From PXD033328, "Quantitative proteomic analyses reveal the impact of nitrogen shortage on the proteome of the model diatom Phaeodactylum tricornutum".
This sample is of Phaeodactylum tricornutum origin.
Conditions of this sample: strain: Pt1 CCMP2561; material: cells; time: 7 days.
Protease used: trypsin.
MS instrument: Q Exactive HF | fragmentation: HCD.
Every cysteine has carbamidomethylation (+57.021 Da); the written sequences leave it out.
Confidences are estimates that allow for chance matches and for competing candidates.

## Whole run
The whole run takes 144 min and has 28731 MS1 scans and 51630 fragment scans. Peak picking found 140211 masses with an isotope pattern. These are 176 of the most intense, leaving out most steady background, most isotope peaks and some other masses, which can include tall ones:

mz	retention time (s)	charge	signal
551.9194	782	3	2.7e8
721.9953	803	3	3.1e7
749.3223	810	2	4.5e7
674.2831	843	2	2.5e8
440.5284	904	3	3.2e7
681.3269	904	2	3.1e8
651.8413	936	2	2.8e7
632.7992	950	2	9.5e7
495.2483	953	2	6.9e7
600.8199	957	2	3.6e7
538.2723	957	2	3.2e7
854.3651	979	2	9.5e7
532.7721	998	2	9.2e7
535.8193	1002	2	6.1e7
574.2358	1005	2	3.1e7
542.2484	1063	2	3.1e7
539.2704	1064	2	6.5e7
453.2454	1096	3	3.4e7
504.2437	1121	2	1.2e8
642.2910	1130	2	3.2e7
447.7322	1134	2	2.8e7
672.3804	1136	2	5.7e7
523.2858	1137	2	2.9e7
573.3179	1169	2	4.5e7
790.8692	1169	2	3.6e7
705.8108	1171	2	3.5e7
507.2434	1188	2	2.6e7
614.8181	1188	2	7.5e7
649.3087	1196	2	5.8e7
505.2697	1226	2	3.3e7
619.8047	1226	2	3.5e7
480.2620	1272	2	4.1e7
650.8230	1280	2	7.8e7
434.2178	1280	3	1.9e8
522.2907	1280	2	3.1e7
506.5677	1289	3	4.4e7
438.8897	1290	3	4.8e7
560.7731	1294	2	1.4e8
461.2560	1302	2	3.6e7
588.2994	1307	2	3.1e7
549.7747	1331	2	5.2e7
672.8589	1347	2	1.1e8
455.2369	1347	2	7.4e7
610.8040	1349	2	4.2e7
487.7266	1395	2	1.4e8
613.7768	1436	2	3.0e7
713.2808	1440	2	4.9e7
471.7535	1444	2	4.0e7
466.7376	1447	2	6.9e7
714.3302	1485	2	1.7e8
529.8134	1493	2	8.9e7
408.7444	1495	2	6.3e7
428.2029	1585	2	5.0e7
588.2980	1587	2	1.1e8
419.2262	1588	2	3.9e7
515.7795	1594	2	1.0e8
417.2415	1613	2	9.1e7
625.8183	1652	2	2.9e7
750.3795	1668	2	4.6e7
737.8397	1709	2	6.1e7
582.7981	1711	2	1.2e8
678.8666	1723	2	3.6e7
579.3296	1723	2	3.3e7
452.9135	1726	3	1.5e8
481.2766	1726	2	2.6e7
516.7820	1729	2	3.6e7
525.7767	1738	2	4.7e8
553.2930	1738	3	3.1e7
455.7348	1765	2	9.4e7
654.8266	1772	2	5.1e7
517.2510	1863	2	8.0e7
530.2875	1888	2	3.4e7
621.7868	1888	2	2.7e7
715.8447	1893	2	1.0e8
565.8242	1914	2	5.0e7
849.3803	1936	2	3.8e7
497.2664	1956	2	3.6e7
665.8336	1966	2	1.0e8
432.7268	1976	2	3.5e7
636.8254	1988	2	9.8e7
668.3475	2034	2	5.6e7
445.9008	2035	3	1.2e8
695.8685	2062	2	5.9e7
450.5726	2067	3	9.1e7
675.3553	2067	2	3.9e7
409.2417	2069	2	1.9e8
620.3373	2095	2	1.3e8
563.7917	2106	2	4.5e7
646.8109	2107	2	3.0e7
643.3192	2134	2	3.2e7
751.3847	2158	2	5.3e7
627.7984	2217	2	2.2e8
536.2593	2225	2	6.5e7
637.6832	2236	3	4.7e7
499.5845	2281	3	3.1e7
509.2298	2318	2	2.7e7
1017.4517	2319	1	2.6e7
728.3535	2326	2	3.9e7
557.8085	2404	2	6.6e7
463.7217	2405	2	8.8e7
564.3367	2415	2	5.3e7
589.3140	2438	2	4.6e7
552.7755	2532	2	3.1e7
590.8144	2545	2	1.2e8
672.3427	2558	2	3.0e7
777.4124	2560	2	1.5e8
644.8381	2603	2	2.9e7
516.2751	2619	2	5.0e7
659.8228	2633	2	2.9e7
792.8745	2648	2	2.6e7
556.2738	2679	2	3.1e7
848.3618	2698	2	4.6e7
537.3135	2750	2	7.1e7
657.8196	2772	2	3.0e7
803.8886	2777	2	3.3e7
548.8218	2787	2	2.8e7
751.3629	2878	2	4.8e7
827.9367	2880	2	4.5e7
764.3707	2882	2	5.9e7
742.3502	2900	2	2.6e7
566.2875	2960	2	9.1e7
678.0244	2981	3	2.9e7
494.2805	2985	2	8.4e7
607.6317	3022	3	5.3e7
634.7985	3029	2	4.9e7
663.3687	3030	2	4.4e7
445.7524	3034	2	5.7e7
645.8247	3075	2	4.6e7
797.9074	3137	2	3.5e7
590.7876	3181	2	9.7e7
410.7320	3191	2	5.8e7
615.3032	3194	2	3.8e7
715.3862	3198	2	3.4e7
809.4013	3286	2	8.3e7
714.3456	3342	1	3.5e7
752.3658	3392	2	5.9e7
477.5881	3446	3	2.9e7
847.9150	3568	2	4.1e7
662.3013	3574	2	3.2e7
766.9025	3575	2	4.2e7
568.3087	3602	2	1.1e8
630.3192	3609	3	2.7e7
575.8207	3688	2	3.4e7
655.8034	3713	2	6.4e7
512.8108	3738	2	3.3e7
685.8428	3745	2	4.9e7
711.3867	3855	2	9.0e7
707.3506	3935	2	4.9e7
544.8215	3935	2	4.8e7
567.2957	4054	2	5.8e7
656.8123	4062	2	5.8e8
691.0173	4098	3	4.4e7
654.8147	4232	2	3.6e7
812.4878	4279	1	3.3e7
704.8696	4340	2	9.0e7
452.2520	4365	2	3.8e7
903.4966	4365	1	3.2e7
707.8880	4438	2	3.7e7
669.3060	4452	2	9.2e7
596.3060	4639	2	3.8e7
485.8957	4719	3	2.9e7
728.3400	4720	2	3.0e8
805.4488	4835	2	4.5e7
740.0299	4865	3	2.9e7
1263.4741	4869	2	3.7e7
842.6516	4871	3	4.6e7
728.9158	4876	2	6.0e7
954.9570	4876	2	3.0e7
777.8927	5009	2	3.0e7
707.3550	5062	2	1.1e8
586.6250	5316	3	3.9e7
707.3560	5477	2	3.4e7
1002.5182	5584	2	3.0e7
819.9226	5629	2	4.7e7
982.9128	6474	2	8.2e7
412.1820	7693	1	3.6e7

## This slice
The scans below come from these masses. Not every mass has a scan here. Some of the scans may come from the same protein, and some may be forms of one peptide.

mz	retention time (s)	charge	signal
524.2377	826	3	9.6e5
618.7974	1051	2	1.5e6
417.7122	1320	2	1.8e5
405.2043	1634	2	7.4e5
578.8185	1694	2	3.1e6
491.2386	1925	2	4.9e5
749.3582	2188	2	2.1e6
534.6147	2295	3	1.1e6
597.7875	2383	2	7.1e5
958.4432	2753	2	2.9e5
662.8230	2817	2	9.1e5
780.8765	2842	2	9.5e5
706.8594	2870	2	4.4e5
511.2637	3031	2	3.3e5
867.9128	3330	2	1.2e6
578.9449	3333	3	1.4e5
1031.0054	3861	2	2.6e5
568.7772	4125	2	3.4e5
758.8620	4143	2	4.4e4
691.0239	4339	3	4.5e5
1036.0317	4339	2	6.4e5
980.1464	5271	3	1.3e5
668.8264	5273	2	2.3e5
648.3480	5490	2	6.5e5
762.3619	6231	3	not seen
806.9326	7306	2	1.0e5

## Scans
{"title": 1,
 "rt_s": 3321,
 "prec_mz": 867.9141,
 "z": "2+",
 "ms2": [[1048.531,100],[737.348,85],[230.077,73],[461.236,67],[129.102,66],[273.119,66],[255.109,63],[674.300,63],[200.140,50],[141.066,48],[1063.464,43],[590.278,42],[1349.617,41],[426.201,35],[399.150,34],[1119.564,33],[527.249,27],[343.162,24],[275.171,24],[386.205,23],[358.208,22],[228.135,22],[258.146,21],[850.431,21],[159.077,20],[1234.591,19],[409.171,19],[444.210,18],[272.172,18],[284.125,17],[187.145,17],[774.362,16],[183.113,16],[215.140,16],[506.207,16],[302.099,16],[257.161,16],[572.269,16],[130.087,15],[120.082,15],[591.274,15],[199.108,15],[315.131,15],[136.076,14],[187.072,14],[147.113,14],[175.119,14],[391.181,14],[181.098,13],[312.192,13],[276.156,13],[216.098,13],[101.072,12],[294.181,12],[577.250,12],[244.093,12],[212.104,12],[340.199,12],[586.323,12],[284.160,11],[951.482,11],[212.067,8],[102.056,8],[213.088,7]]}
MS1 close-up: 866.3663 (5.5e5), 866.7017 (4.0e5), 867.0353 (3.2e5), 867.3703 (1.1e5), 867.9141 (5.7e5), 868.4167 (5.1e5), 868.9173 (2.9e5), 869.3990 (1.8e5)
Proposed sequence: GTNIDDAPTIFEGEQK [almost certain]
Protein: Prolyl endopeptidase (PHATRDRAFT_46548, B7G1L4)
Annotation: 101.072 (imm. Q); 102.056 (imm. E); 120.082 (imm. F); 129.102 (y1-H2O); 130.087 (y1-NH3); 141.066 (b2-H2O); 147.113 (y1); 159.077 (b2); 181.098 (int. PT-H2O); 187.072 (int. DA); 187.145 (int. TI-CO); 199.108 (int. PT); 200.140 (int. NI-CO); 215.140 (int. TI); 216.098 (int. TN); 228.135 (int. NI); 255.109 (b3-H2O); 257.161 (y2-H2O); 258.146 (y2-NH3); 273.119 (b3); 275.171 (y2); 284.125 (int. DAP); 294.181 (int. PTI-H2O); 302.099 (int. DDA); 312.192 (int. PTI); 315.131 (int. GEQ); 343.162 (int. NID); 358.208 (a4); 386.205 (b4); 399.150 (int. DDAP); 444.210 (y4-NH3); 461.236 (y4); 572.269 (y5-H2O); 590.278 (y5); 737.348 (y6); 850.431 (y7); 951.482 (y8); 1048.531 (y9); 1119.564 (y10); 1234.591 (y11); 1349.617 (y12)

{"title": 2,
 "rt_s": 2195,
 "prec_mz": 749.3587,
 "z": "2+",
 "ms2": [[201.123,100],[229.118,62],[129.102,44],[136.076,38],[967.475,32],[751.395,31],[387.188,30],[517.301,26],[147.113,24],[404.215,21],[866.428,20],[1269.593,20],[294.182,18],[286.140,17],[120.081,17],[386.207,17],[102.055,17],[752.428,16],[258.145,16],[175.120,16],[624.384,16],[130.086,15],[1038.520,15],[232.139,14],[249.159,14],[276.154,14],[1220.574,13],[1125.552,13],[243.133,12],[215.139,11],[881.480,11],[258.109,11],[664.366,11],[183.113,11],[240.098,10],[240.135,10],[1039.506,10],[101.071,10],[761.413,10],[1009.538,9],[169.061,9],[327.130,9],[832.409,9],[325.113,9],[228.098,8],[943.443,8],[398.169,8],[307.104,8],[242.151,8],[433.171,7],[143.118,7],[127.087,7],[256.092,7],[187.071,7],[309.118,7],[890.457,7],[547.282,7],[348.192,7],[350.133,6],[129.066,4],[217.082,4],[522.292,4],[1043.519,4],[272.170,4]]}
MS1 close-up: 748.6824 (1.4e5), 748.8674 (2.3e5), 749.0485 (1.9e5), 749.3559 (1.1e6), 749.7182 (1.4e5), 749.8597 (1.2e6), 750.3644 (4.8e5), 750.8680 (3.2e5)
Proposed sequence: VEGSSATDSFLQEK [almost certain]
Protein: Prolyl endopeptidase (PHATRDRAFT_46548, B7G1L4)
Annotation: 101.071 (imm. Q); 102.055 (imm. E); 120.081 (imm. F); 129.102 (y1-H2O); 130.086 (y1-NH3); 147.113 (y1); 169.061 (int. EG-H2O); 187.071 (int. EG); 201.123 (a2); 217.082 (int. TD); 229.118 (b2); 240.098 (int. QE-H2O); 242.151 (int. LQ); 258.109 (int. QE); 258.145 (a3); 276.154 (y2); 286.140 (b3); 348.192 (int. SFL); 350.133 (int. DSF); 386.207 (y3-H2O); 387.188 (y3-NH3); 404.215 (y3); 517.301 (y4); 664.366 (y5); 751.395 (y6); 866.428 (y7); 967.475 (y8); 1038.520 (y9); 1125.552 (y10); 1269.593 (y12)

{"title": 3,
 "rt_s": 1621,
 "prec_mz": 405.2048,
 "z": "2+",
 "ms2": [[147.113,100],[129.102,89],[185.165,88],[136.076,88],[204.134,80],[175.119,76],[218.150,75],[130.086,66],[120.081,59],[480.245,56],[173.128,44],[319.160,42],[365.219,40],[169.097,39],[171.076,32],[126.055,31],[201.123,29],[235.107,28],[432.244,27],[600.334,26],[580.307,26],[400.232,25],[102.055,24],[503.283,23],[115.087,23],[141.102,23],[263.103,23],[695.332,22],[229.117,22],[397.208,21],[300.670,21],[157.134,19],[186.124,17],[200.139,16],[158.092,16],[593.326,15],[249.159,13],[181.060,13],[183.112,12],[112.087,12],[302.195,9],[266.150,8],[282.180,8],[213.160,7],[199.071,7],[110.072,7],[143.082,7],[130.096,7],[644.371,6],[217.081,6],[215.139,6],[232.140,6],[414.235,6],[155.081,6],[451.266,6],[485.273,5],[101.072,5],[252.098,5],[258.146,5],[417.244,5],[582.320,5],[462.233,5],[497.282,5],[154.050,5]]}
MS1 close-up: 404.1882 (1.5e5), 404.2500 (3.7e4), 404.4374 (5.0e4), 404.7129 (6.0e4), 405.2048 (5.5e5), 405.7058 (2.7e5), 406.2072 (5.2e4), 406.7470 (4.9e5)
Proposed sequence: ESLDFAK [almost certain]
Protein: Prolyl endopeptidase (PHATRDRAFT_46548, B7G1L4)
Annotation: 102.055 (a1); 120.081 (imm. F); 129.102 (y1-H2O); 130.086 (y1-NH3); 147.113 (y1); 199.071 (b2-H2O); 200.139 (y2-H2O); 201.123 (y2-NH3); 217.081 (b2); 218.150 (y2); 365.219 (y3); 462.233 (y4-H2O); 480.245 (y4); 593.326 (y5)

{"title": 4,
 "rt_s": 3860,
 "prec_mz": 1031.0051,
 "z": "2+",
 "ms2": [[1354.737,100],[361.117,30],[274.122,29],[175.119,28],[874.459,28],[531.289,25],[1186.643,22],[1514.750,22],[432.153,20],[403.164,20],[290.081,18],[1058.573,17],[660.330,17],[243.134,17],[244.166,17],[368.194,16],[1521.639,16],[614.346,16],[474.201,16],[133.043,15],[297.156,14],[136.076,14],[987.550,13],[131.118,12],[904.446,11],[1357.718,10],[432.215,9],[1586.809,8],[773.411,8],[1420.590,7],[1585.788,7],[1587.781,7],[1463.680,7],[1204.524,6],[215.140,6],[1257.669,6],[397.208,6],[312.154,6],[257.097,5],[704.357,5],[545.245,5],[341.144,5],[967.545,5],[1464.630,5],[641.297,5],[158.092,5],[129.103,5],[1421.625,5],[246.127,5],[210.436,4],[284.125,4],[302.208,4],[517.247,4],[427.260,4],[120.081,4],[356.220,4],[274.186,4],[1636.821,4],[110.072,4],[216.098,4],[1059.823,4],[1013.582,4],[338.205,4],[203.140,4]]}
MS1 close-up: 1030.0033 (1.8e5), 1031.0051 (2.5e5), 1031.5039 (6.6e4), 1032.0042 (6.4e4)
Proposed sequence: ELLALTTDNADAEATEEVR [highly likely]
Protein: Uncharacterized protein (PTTT1_LOCUS44620, A0A8J9X8T6)
Annotation: 158.092 (y1-NH3); 175.119 (y1); 215.140 (a2); 243.134 (b2); 274.186 (y2); 338.205 (b3-H2O); 356.220 (b3); 427.260 (b4); 704.357 (y6); 904.446 (y8); 1204.524 (y11); 1521.639 (y14)

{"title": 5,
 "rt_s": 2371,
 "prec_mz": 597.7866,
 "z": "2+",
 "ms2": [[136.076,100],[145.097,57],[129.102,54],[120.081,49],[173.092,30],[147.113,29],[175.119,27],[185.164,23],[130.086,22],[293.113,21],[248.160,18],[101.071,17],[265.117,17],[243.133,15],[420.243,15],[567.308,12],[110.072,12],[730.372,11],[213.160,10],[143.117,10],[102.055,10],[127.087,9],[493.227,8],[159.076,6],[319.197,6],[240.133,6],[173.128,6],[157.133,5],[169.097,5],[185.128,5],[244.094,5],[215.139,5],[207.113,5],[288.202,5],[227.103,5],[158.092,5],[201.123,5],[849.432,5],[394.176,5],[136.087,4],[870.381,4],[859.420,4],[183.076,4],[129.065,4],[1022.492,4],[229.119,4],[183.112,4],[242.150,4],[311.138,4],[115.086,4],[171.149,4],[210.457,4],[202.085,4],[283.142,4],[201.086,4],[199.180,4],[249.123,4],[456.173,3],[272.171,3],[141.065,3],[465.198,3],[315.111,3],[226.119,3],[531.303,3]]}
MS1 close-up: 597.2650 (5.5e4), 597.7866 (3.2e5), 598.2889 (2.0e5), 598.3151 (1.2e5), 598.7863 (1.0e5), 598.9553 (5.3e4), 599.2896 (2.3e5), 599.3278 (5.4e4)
Proposed sequence: TAYEYFTATK [almost certain]
Protein: Prolyl endopeptidase (PHATRDRAFT_46548, B7G1L4)
Annotation: 102.055 (imm. E); 120.081 (imm. F); 129.102 (y1-H2O); 130.086 (y1-NH3); 136.076 (imm. Y); 145.097 (a2); 147.113 (y1); 173.092 (b2); 248.160 (y2); 249.123 (int. FT); 265.117 (int. YE-CO); 283.142 (int. YF-CO); 293.113 (int. YE); 311.138 (int. YF); 319.197 (y3); 420.243 (y4); 456.173 (int. YEY); 465.198 (b4); 567.308 (y5); 730.372 (y6); 859.420 (y7); 1022.492 (y8)

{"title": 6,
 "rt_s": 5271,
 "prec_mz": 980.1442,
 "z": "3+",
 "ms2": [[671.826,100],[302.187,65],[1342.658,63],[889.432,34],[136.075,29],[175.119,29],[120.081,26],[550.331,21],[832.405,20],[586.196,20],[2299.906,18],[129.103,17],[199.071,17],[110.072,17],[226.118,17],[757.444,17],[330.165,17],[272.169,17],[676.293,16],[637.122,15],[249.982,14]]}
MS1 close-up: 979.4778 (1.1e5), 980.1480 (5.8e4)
Proposed sequence: ESILQDEPFHVALDPPTSAGPDVTSSAR via the M+2 peak [about even] / ESILQ(deam)DEPFHVALDPPTSAGPDVTSSAR via the M+1 peak [less likely]
Protein: Uncharacterized protein (PTTT1_LOCUS44620, A0A8J9X8T6), if the peptide is right
Annotation for the leading candidate: 110.072 (imm. H); 120.081 (imm. F); 175.119 (y1); 199.071 (b2-H2O); 226.118 (int. AGP); 330.165 (b3); 671.826 (y14^2+); 832.405 (y8); 889.432 (y9); 1342.658 (y14)

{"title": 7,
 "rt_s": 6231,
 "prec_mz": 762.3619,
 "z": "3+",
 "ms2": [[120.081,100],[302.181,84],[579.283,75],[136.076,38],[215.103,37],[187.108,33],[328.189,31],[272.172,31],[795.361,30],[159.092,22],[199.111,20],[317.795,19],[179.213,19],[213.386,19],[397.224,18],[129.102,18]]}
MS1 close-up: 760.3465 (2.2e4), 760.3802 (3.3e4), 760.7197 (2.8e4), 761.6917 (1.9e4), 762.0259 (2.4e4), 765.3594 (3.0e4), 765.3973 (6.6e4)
Proposed sequence: DVLWVGSDFGPDSLTDSGYPR via the M+2 peak [highly likely]
Protein: Prolyl endopeptidase (PHATRDRAFT_46548, B7G1L4)
Annotation: 120.081 (imm. F); 136.076 (imm. Y); 159.092 (imm. W); 187.108 (a2); 215.103 (b2); 272.172 (y2); 328.189 (b3); 579.283 (y5); 795.361 (y7)

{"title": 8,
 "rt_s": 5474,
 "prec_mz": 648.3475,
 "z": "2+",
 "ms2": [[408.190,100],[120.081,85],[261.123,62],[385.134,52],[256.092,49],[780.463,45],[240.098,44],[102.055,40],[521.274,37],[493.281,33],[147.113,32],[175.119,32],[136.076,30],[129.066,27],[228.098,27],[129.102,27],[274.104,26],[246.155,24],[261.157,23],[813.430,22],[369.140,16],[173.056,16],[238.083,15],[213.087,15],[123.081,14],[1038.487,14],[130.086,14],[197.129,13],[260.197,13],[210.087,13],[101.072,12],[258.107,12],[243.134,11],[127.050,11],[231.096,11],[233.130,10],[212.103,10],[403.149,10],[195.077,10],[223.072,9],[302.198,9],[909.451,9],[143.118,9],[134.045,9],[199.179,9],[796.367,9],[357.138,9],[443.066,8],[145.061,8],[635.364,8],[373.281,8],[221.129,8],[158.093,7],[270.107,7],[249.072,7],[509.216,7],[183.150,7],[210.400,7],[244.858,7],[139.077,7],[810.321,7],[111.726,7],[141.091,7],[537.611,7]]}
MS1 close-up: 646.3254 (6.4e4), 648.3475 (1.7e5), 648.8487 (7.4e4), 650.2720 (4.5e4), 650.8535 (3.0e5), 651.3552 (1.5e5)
Proposed sequence: DGTEIPYFIIK [almost certain]
Protein: Prolyl endopeptidase (PHATRDRAFT_46548, B7G1L4)
Annotation: 102.055 (imm. E); 120.081 (imm. F); 129.102 (y1-H2O); 130.086 (y1-NH3); 136.076 (imm. Y); 145.061 (a2); 147.113 (y1); 173.056 (b2); 256.092 (b3-H2O); 260.197 (y2); 274.104 (b3); 373.281 (y3); 385.134 (b4-H2O); 403.149 (b4); 408.190 (int. PYF); 521.274 (int. IPYF); 780.463 (y6)

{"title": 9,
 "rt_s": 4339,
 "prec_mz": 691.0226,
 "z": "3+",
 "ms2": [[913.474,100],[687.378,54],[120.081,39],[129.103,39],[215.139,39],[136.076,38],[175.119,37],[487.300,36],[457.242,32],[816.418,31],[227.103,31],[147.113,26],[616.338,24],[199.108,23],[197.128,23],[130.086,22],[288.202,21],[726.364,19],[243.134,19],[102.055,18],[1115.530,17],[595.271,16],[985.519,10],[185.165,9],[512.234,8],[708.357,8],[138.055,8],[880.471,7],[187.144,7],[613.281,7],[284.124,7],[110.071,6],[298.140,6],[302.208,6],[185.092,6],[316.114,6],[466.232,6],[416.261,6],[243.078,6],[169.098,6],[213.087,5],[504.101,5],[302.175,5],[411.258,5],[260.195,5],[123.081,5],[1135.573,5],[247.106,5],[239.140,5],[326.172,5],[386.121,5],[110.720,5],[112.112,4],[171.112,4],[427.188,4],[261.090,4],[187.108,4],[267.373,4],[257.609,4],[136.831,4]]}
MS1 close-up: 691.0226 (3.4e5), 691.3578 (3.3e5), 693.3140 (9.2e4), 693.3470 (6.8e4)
Proposed sequence: IEGETLTLVSDPEAEAQIR [almost certain]
Protein: Prolyl endopeptidase (PHATRDRAFT_46548, B7G1L4)
Annotation: 102.055 (imm. E); 169.098 (int. VS-H2O); 175.119 (y1); 185.092 (int. DP-CO); 187.108 (int. VS); 199.108 (int. PE-CO); 213.087 (int. DP); 215.139 (a2); 227.103 (int. PE); 243.134 (b2); 288.202 (y2); 298.140 (int. PEA); 316.114 (int. EGE); 416.261 (y3); 457.242 (y8^2+); 487.300 (y4); 512.234 (b5-H2O); 616.338 (y5); 687.378 (y6); 726.364 (b7-H2O); 816.418 (y7); 913.474 (y8); 1115.530 (y10)

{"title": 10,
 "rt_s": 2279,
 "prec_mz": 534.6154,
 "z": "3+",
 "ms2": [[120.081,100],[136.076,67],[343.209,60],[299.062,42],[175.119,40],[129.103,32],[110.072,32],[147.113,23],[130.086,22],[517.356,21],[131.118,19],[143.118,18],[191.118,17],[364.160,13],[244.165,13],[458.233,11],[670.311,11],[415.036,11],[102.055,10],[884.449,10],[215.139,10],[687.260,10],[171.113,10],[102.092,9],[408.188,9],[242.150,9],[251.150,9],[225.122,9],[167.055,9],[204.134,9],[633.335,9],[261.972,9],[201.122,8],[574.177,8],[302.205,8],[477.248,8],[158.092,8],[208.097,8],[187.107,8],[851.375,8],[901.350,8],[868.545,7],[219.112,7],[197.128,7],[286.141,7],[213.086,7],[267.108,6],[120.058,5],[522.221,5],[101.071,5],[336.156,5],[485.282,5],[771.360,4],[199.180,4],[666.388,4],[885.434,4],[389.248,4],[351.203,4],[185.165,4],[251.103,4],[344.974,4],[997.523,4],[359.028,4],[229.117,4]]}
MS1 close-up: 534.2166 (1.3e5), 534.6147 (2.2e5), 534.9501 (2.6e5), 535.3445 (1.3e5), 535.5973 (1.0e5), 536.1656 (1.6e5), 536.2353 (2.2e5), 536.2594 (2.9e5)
Proposed sequence: IQPEHLLTPDDPAR [almost certain]
Protein: Prolyl endopeptidase (PHATRDRAFT_46548, B7G1L4)
Annotation: 101.071 (imm. Q); 102.055 (imm. E); 110.072 (imm. H); 158.092 (y1-NH3); 175.119 (y1); 225.122 (b2-NH3); 242.150 (b2); 343.209 (y3); 364.160 (int. PEH); 458.233 (y4); 477.248 (int. PEHL); 670.311 (y6); 771.360 (y7); 884.449 (y8); 997.523 (y9)

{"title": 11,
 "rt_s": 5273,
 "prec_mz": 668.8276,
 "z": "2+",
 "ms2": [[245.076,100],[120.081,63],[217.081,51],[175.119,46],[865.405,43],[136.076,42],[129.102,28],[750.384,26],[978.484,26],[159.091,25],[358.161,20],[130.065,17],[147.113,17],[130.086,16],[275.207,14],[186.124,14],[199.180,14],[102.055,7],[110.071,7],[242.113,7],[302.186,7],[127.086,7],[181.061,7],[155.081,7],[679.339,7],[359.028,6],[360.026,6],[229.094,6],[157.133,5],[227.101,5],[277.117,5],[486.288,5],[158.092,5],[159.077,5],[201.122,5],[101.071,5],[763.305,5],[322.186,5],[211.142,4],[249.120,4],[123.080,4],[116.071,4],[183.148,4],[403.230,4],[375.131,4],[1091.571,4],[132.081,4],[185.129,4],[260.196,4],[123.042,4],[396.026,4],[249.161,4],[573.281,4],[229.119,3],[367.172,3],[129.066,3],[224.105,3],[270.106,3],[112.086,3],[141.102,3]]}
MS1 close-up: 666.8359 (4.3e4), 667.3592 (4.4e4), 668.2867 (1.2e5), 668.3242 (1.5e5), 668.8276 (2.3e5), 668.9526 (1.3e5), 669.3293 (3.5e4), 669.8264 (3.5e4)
Proposed sequence: DELIDAFELDR via the M+1 peak [almost certain]
Protein: glutamate--tRNA ligase (GluRS_2, B7GCT6)
Annotation: 102.055 (imm. E); 112.086 (imm. R-NH3); 120.081 (imm. F); 158.092 (y1-NH3); 175.119 (y1); 201.122 (int. ID-CO); 217.081 (a2); 229.119 (int. ID); 245.076 (b2); 277.117 (int. FE); 358.161 (b3); 403.230 (y3); 679.339 (y5); 750.384 (y6); 865.405 (y7); 978.484 (y8); 1091.571 (y9)

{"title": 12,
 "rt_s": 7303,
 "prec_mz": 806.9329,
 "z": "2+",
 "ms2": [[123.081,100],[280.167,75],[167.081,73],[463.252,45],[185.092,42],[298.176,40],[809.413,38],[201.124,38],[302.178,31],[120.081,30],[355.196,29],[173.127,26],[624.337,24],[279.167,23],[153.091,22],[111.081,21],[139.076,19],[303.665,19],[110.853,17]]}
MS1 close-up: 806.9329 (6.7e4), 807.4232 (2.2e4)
Proposed sequence: TVLGYGLPATFTDVR via the M+3 peak [less likely]
Protein: glutamate--tRNA ligase (GluRS_2, B7GCT6), if the peptide is right
Annotation: 120.081 (imm. F); 173.127 (a2); 201.124 (b2); 809.413 (y7)

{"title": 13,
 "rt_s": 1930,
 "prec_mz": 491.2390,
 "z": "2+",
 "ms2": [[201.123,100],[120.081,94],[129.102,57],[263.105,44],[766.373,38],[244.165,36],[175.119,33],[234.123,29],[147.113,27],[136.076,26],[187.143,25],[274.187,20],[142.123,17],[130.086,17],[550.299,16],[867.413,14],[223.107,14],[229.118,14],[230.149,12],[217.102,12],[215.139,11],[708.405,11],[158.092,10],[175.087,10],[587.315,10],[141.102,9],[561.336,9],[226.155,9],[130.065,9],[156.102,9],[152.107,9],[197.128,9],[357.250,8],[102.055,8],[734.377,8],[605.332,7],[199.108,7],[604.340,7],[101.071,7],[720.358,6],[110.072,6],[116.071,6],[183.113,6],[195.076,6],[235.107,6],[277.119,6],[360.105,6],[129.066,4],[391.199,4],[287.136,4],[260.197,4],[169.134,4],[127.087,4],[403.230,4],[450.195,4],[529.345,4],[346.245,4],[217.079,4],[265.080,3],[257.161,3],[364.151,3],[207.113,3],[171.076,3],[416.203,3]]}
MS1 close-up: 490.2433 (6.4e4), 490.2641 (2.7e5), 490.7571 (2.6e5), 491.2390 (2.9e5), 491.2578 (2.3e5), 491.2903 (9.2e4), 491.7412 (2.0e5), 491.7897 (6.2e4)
Proposed sequence: QSSFEIDR [less likely]
Protein: CW-type domain-containing protein (PHATRDRAFT_44935, B7FW59), if the peptide is right
Annotation: 101.071 (a1); 102.055 (imm. E); 120.081 (imm. F); 158.092 (y1-NH3); 175.119 (y1); 364.151 (int. SFE); 403.230 (y3); 450.195 (b4); 766.373 (y6)

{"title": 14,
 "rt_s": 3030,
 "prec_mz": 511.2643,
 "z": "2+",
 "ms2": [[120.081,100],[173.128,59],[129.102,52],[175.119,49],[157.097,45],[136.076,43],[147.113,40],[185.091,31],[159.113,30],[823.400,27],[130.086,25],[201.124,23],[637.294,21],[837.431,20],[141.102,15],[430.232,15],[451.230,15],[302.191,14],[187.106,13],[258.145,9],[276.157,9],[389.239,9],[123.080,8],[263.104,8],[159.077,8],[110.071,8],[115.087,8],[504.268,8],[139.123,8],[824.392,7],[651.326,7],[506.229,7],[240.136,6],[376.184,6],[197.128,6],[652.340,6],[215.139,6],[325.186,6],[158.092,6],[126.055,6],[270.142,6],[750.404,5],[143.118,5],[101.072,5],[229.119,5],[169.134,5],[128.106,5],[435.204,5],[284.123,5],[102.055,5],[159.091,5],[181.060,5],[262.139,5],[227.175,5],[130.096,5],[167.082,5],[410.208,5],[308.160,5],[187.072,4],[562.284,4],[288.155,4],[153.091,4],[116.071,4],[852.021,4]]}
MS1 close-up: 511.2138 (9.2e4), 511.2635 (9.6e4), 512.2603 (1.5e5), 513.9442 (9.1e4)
Proposed sequence: SPSVFDLEK [almost certain]
Protein: glutamate--tRNA ligase (GluRS_2, B7GCT6)
Annotation: 102.055 (imm. E); 120.081 (imm. F); 129.102 (y1-H2O); 130.086 (y1-NH3); 147.113 (y1); 157.097 (a2); 167.082 (b2-H2O); 185.091 (b2); 258.145 (y2-H2O); 276.157 (y2); 376.184 (int. FDL); 389.239 (y3); 410.208 (y7-H2O^2+); 504.268 (y4); 651.326 (y5); 750.404 (y6); 837.431 (y7)

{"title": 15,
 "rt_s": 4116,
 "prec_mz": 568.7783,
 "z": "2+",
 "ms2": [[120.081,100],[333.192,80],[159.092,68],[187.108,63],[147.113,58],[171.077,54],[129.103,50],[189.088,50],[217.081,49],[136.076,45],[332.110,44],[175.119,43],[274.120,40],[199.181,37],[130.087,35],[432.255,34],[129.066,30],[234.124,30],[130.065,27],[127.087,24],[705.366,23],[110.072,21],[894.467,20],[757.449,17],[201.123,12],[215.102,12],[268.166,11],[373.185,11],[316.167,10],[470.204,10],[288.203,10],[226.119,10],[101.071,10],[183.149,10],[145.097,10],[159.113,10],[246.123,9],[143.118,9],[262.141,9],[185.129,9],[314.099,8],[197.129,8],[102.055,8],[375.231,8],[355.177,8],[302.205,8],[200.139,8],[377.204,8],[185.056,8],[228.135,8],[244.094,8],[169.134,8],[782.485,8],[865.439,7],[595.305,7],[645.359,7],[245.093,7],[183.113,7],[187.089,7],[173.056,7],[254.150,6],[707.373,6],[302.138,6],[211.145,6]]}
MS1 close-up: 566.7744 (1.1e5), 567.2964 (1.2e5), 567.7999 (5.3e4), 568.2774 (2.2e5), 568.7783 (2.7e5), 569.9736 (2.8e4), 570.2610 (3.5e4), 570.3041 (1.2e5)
Proposed sequence: TDDVSWVWK via the M+1 peak [almost certain]
Protein: Prolyl endopeptidase (PHATRDRAFT_46548, B7G1L4)
Annotation: 129.103 (y1-H2O); 130.087 (y1-NH3); 147.113 (y1); 159.092 (imm. W); 189.088 (a2); 217.081 (b2); 314.099 (b3-H2O); 316.167 (y2-NH3); 332.110 (b3); 333.192 (y2); 355.177 (int. VSW-H2O); 373.185 (int. VSW); 432.255 (y3); 705.366 (y5)

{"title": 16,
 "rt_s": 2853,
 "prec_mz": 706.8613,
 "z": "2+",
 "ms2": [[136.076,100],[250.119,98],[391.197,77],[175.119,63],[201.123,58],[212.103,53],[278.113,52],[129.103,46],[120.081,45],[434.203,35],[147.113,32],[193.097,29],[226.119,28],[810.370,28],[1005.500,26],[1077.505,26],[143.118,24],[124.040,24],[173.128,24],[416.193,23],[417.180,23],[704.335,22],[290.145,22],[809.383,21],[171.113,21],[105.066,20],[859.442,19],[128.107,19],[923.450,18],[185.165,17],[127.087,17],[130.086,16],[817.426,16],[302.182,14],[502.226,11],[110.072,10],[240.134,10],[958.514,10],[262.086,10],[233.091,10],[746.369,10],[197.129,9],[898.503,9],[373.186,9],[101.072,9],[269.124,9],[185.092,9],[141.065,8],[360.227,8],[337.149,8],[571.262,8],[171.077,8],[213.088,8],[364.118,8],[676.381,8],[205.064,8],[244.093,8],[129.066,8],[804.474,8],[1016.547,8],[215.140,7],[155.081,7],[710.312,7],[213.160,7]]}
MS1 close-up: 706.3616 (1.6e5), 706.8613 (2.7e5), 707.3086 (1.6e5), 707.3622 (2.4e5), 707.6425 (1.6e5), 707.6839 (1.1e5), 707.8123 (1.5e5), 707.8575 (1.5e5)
Proposed sequence: NYLVLSTM(ox)DNVK [almost certain]
Protein: Prolyl endopeptidase (PHATRDRAFT_46548, B7G1L4)
Annotation: 129.103 (y1-H2O); 130.086 (y1-NH3); 136.076 (imm. Y); 147.113 (y1); 250.119 (a2); 278.113 (b2); 360.227 (y3); 364.118 (int. TM(ox)D); 373.186 (b3-H2O); 391.197 (b3); 746.369 (y7-CH4SO); 810.370 (y7); 923.450 (y8); 958.514 (y9-CH4SO); 1005.500 (y9-NH3)

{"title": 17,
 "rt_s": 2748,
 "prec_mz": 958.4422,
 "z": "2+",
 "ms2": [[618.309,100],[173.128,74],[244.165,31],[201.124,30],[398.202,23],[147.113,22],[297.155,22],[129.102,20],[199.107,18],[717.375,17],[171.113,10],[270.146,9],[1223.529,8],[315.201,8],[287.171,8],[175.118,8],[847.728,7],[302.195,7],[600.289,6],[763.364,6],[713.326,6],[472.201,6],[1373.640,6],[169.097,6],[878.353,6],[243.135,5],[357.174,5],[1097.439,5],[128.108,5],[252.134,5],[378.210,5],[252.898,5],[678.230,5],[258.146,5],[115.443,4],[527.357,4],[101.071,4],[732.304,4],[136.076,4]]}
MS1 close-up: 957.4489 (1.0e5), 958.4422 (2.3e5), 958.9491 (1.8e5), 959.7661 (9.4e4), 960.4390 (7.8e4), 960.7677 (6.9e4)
Proposed sequence: TPAQLDDDDLDVPGSTEK [highly likely]
Protein: Uncharacterized protein (PTTT1_LOCUS44620, A0A8J9X8T6)
Annotation: 101.071 (imm. Q); 129.102 (y1-H2O); 147.113 (y1); 169.097 (int. PA); 171.113 (a2); 199.107 (b2); 252.134 (b3-H2O); 258.146 (y2-H2O); 270.146 (b3); 297.155 (int. PAQ); 357.174 (int. QLD); 398.202 (b4); 472.201 (int. QLDD); 618.309 (y6); 717.375 (y7)

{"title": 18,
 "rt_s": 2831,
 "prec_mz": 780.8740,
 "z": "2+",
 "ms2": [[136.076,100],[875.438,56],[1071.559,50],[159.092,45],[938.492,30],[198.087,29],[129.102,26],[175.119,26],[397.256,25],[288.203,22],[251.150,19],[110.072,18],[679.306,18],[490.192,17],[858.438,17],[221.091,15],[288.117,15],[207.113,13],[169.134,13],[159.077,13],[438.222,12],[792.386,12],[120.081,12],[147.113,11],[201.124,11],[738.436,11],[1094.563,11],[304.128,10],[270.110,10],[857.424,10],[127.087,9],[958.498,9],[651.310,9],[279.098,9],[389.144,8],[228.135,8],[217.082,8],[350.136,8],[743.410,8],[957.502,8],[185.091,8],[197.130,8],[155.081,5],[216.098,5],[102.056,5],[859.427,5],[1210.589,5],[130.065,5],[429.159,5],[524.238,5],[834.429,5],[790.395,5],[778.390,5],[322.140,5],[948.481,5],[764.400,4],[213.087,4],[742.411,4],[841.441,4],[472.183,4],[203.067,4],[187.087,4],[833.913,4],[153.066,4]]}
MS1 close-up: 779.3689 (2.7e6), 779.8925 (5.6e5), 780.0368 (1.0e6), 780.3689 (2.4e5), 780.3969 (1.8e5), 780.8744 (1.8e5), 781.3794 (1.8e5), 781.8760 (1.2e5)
Proposed sequence: SDWTPVPGGPTYQR [highly likely]
Protein: Prolyl endopeptidase (PHATRDRAFT_46548, B7G1L4)
Annotation: 136.076 (imm. Y); 159.092 (imm. W); 175.119 (y1); 203.067 (b2); 389.144 (b3); 438.222 (y8^2+); 472.183 (b4-H2O); 490.192 (b4); 778.390 (y7); 857.424 (y8-H2O); 875.438 (y8); 1071.559 (y10)

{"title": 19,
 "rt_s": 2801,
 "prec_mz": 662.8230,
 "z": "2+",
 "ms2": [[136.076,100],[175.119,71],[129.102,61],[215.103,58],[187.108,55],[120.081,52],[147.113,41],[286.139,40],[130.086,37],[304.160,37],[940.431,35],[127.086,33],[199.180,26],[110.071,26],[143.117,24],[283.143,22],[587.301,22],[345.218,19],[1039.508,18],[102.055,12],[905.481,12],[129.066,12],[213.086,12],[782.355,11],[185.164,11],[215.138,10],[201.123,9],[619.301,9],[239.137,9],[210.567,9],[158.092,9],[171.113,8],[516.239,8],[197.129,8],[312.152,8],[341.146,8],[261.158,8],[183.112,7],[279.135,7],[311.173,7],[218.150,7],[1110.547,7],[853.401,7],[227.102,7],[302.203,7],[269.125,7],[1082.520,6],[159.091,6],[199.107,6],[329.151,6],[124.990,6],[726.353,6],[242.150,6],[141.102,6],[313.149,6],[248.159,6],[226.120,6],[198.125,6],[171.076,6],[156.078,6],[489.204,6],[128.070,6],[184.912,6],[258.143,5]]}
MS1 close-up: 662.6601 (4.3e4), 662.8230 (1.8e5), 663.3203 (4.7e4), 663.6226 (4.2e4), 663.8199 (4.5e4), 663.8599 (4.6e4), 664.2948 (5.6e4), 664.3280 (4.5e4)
Proposed sequence: DVAVSAYISDER [almost certain]
Protein: Prolyl endopeptidase (PHATRDRAFT_46548, B7G1L4)
Annotation: 102.055 (imm. E); 136.076 (imm. Y); 143.117 (int. VA-CO); 158.092 (y1-NH3); 171.113 (int. VA); 175.119 (y1); 183.112 (int. IS-H2O); 187.108 (a2); 201.123 (int. IS); 215.103 (b2); 258.143 (a3); 286.139 (b3); 304.160 (y2); 619.301 (y5); 782.355 (y6); 853.401 (y7); 940.431 (y8); 1039.508 (y9); 1110.547 (y10)

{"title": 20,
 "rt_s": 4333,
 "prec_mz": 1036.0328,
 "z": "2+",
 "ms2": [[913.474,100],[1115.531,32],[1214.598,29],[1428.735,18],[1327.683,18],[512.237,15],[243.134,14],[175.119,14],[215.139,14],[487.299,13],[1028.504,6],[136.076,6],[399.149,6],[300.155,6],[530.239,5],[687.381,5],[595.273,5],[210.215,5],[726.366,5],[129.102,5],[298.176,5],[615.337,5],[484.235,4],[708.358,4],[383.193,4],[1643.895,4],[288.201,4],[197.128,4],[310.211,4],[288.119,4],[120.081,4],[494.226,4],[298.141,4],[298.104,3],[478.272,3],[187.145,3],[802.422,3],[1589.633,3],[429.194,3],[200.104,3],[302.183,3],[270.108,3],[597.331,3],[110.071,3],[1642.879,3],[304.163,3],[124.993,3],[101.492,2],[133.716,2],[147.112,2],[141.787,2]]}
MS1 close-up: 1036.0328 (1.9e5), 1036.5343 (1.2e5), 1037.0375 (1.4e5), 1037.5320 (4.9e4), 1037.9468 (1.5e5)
Same neutral mass as scan 9, in a different charge state and at about the same time. The peaks in common include that scan's b2, y1, y2, y4, y6, y8 and y10.
Proposed sequence: IEGETLTLVSDPEAEAQIR [almost certain]
Protein: Prolyl endopeptidase (PHATRDRAFT_46548, B7G1L4)
Annotation: 175.119 (y1); 200.104 (int. AQ); 215.139 (a2); 243.134 (b2); 270.108 (int. GET-H2O); 288.119 (int. GET); 288.201 (y2); 298.141 (int. PEA); 300.155 (b3); 429.194 (b4); 487.299 (y4); 512.237 (b5-H2O); 530.239 (b5); 687.381 (y6); 726.366 (b7-H2O); 913.474 (y8); 1028.504 (y9); 1115.531 (y10); 1214.598 (y11); 1327.683 (y12); 1428.735 (y13); 1642.879 (y15); 1643.895 (y15 13C)

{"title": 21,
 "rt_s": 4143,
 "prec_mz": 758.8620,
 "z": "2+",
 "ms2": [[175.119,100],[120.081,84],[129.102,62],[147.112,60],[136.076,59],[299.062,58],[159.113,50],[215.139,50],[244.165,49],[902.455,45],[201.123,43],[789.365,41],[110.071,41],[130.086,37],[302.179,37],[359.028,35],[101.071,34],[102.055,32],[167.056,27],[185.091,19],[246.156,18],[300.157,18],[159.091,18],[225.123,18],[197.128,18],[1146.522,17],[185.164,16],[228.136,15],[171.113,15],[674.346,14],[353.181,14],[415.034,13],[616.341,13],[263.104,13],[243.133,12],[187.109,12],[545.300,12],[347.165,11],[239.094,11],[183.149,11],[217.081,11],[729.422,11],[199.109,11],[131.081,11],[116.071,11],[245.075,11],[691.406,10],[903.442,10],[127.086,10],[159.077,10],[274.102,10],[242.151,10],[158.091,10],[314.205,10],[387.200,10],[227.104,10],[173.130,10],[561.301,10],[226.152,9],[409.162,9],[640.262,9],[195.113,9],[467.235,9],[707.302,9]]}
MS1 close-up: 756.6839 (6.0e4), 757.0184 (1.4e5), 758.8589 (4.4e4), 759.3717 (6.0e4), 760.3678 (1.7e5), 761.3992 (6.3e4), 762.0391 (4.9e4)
Proposed sequence: ELQDEIDEVVGDR [almost certain]
Protein: Carotenoid hydroxylase CYP97B2 (CYP97B2, A0A3S7L8P2)
Annotation: 101.071 (imm. Q); 102.055 (a1); 158.091 (y1-NH3); 175.119 (y1); 215.139 (a2); 225.123 (b2-H2O); 243.133 (b2); 347.165 (y3); 353.181 (b3-H2O); 545.300 (y5); 674.346 (y6); 789.365 (y7); 902.455 (y8); 1146.522 (y10)

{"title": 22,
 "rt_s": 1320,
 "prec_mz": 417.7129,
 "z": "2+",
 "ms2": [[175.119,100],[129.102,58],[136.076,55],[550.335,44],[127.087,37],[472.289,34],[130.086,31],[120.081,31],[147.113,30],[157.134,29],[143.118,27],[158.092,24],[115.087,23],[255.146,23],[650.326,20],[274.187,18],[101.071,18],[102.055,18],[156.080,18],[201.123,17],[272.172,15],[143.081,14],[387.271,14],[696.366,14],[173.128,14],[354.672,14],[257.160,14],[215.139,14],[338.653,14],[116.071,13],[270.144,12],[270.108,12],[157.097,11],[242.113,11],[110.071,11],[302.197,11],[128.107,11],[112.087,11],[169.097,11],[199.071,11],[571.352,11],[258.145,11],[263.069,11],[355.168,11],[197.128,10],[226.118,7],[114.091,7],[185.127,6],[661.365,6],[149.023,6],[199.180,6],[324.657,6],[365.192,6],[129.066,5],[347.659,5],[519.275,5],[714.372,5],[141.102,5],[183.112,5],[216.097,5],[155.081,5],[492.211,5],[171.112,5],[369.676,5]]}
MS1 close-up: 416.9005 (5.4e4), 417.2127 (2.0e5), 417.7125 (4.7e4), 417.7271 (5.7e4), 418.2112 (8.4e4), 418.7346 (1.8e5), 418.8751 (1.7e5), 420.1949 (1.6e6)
Proposed sequence: M(ox)DVSLPR via the M+1 peak [almost certain]
Protein: Uncharacterized protein (PTTT1_LOCUS44620, A0A8J9X8T6)
Annotation: 112.087 (imm. R-NH3); 158.092 (y1-NH3); 175.119 (y1); 199.071 (b2-CH4SO); 255.146 (y2-NH3); 263.069 (b2); 272.172 (y2); 472.289 (y4); 571.352 (y5)

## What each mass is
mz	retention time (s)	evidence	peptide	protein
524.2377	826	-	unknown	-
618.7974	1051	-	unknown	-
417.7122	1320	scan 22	M(ox)DVSLPR via the M+1 peak	Uncharacterized protein (A0A8J9X8T6)
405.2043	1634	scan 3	ESLDFAK	Prolyl endopeptidase (B7G1L4)
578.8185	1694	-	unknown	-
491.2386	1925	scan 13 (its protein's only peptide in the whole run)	QSSFEIDR (only a guess)	CW-type domain-containing protein (B7FW59), if the peptide is right (rests on one peptide)
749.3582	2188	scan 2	VEGSSATDSFLQEK	Prolyl endopeptidase (B7G1L4)
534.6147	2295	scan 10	IQPEHLLTPDDPAR	Prolyl endopeptidase (B7G1L4)
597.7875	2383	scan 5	TAYEYFTATK	Prolyl endopeptidase (B7G1L4)
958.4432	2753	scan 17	TPAQLDDDDLDVPGSTEK	Uncharacterized protein (A0A8J9X8T6)
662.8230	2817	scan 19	DVAVSAYISDER	Prolyl endopeptidase (B7G1L4)
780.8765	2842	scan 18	SDWTPVPGGPTYQR	Prolyl endopeptidase (B7G1L4)
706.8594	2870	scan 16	NYLVLSTM(ox)DNVK	Prolyl endopeptidase (B7G1L4)
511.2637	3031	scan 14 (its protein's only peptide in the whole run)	SPSVFDLEK	glutamate--tRNA ligase (B7GCT6) (rests on one peptide)
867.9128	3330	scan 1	GTNIDDAPTIFEGEQK	Prolyl endopeptidase (B7G1L4)
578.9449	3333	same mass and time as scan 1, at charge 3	GTNIDDAPTIFEGEQK	Prolyl endopeptidase (B7G1L4)
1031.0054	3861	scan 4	ELLALTTDNADAEATEEVR	Uncharacterized protein (A0A8J9X8T6)
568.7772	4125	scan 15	TDDVSWVWK via the M+1 peak	Prolyl endopeptidase (B7G1L4)
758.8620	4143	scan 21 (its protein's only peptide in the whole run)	ELQDEIDEVVGDR	CYP97B2 (rests on one peptide)
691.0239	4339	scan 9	IEGETLTLVSDPEAEAQIR	Prolyl endopeptidase (B7G1L4)
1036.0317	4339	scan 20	IEGETLTLVSDPEAEAQIR	Prolyl endopeptidase (B7G1L4)
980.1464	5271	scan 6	ESILQDEPFHVALDPPTSAGPDVTSSAR via the M+2 peak (only a guess)	Uncharacterized protein (A0A8J9X8T6), if the peptide is right
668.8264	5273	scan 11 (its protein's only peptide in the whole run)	DELIDAFELDR via the M+1 peak	glutamate--tRNA ligase (B7GCT6) (rests on one peptide)
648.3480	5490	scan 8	DGTEIPYFIIK	Prolyl endopeptidase (B7G1L4)
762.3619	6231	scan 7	DVLWVGSDFGPDSLTDSGYPR via the M+2 peak	Prolyl endopeptidase (B7G1L4)
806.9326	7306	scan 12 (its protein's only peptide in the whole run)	TVLGYGLPATFTDVR via the M+3 peak (only a guess)	glutamate--tRNA ligase (B7GCT6), if the peptide is right (rests on one peptide)

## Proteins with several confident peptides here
- Scans 1, 2, 3, 5, 7, 8, 9, 10, 15, 16, 18, 19 and 20: 12 peptides of Prolyl endopeptidase (PHATRDRAFT_46548, B7G1L4). These scans cover residues 75-81, 172-180, 245-265, 273-300, 326-339, 372-385, 416-437, 445-463, 500-513 and 537-547 of its 793 residues.
- Scans 4, 17 and 22: 3 peptides of Uncharacterized protein (PTTT1_LOCUS44620, A0A8J9X8T6). These scans cover residues 23-41, 83-89 and 477-494 of its 565 residues. Scan 6 may belong here too.
- Scans 11 and 14: 2 peptides of glutamate--tRNA ligase (GluRS_2, B7GCT6). These scans cover residues 371-381 and 385-393 of its 588 residues. Scan 12 may belong here too.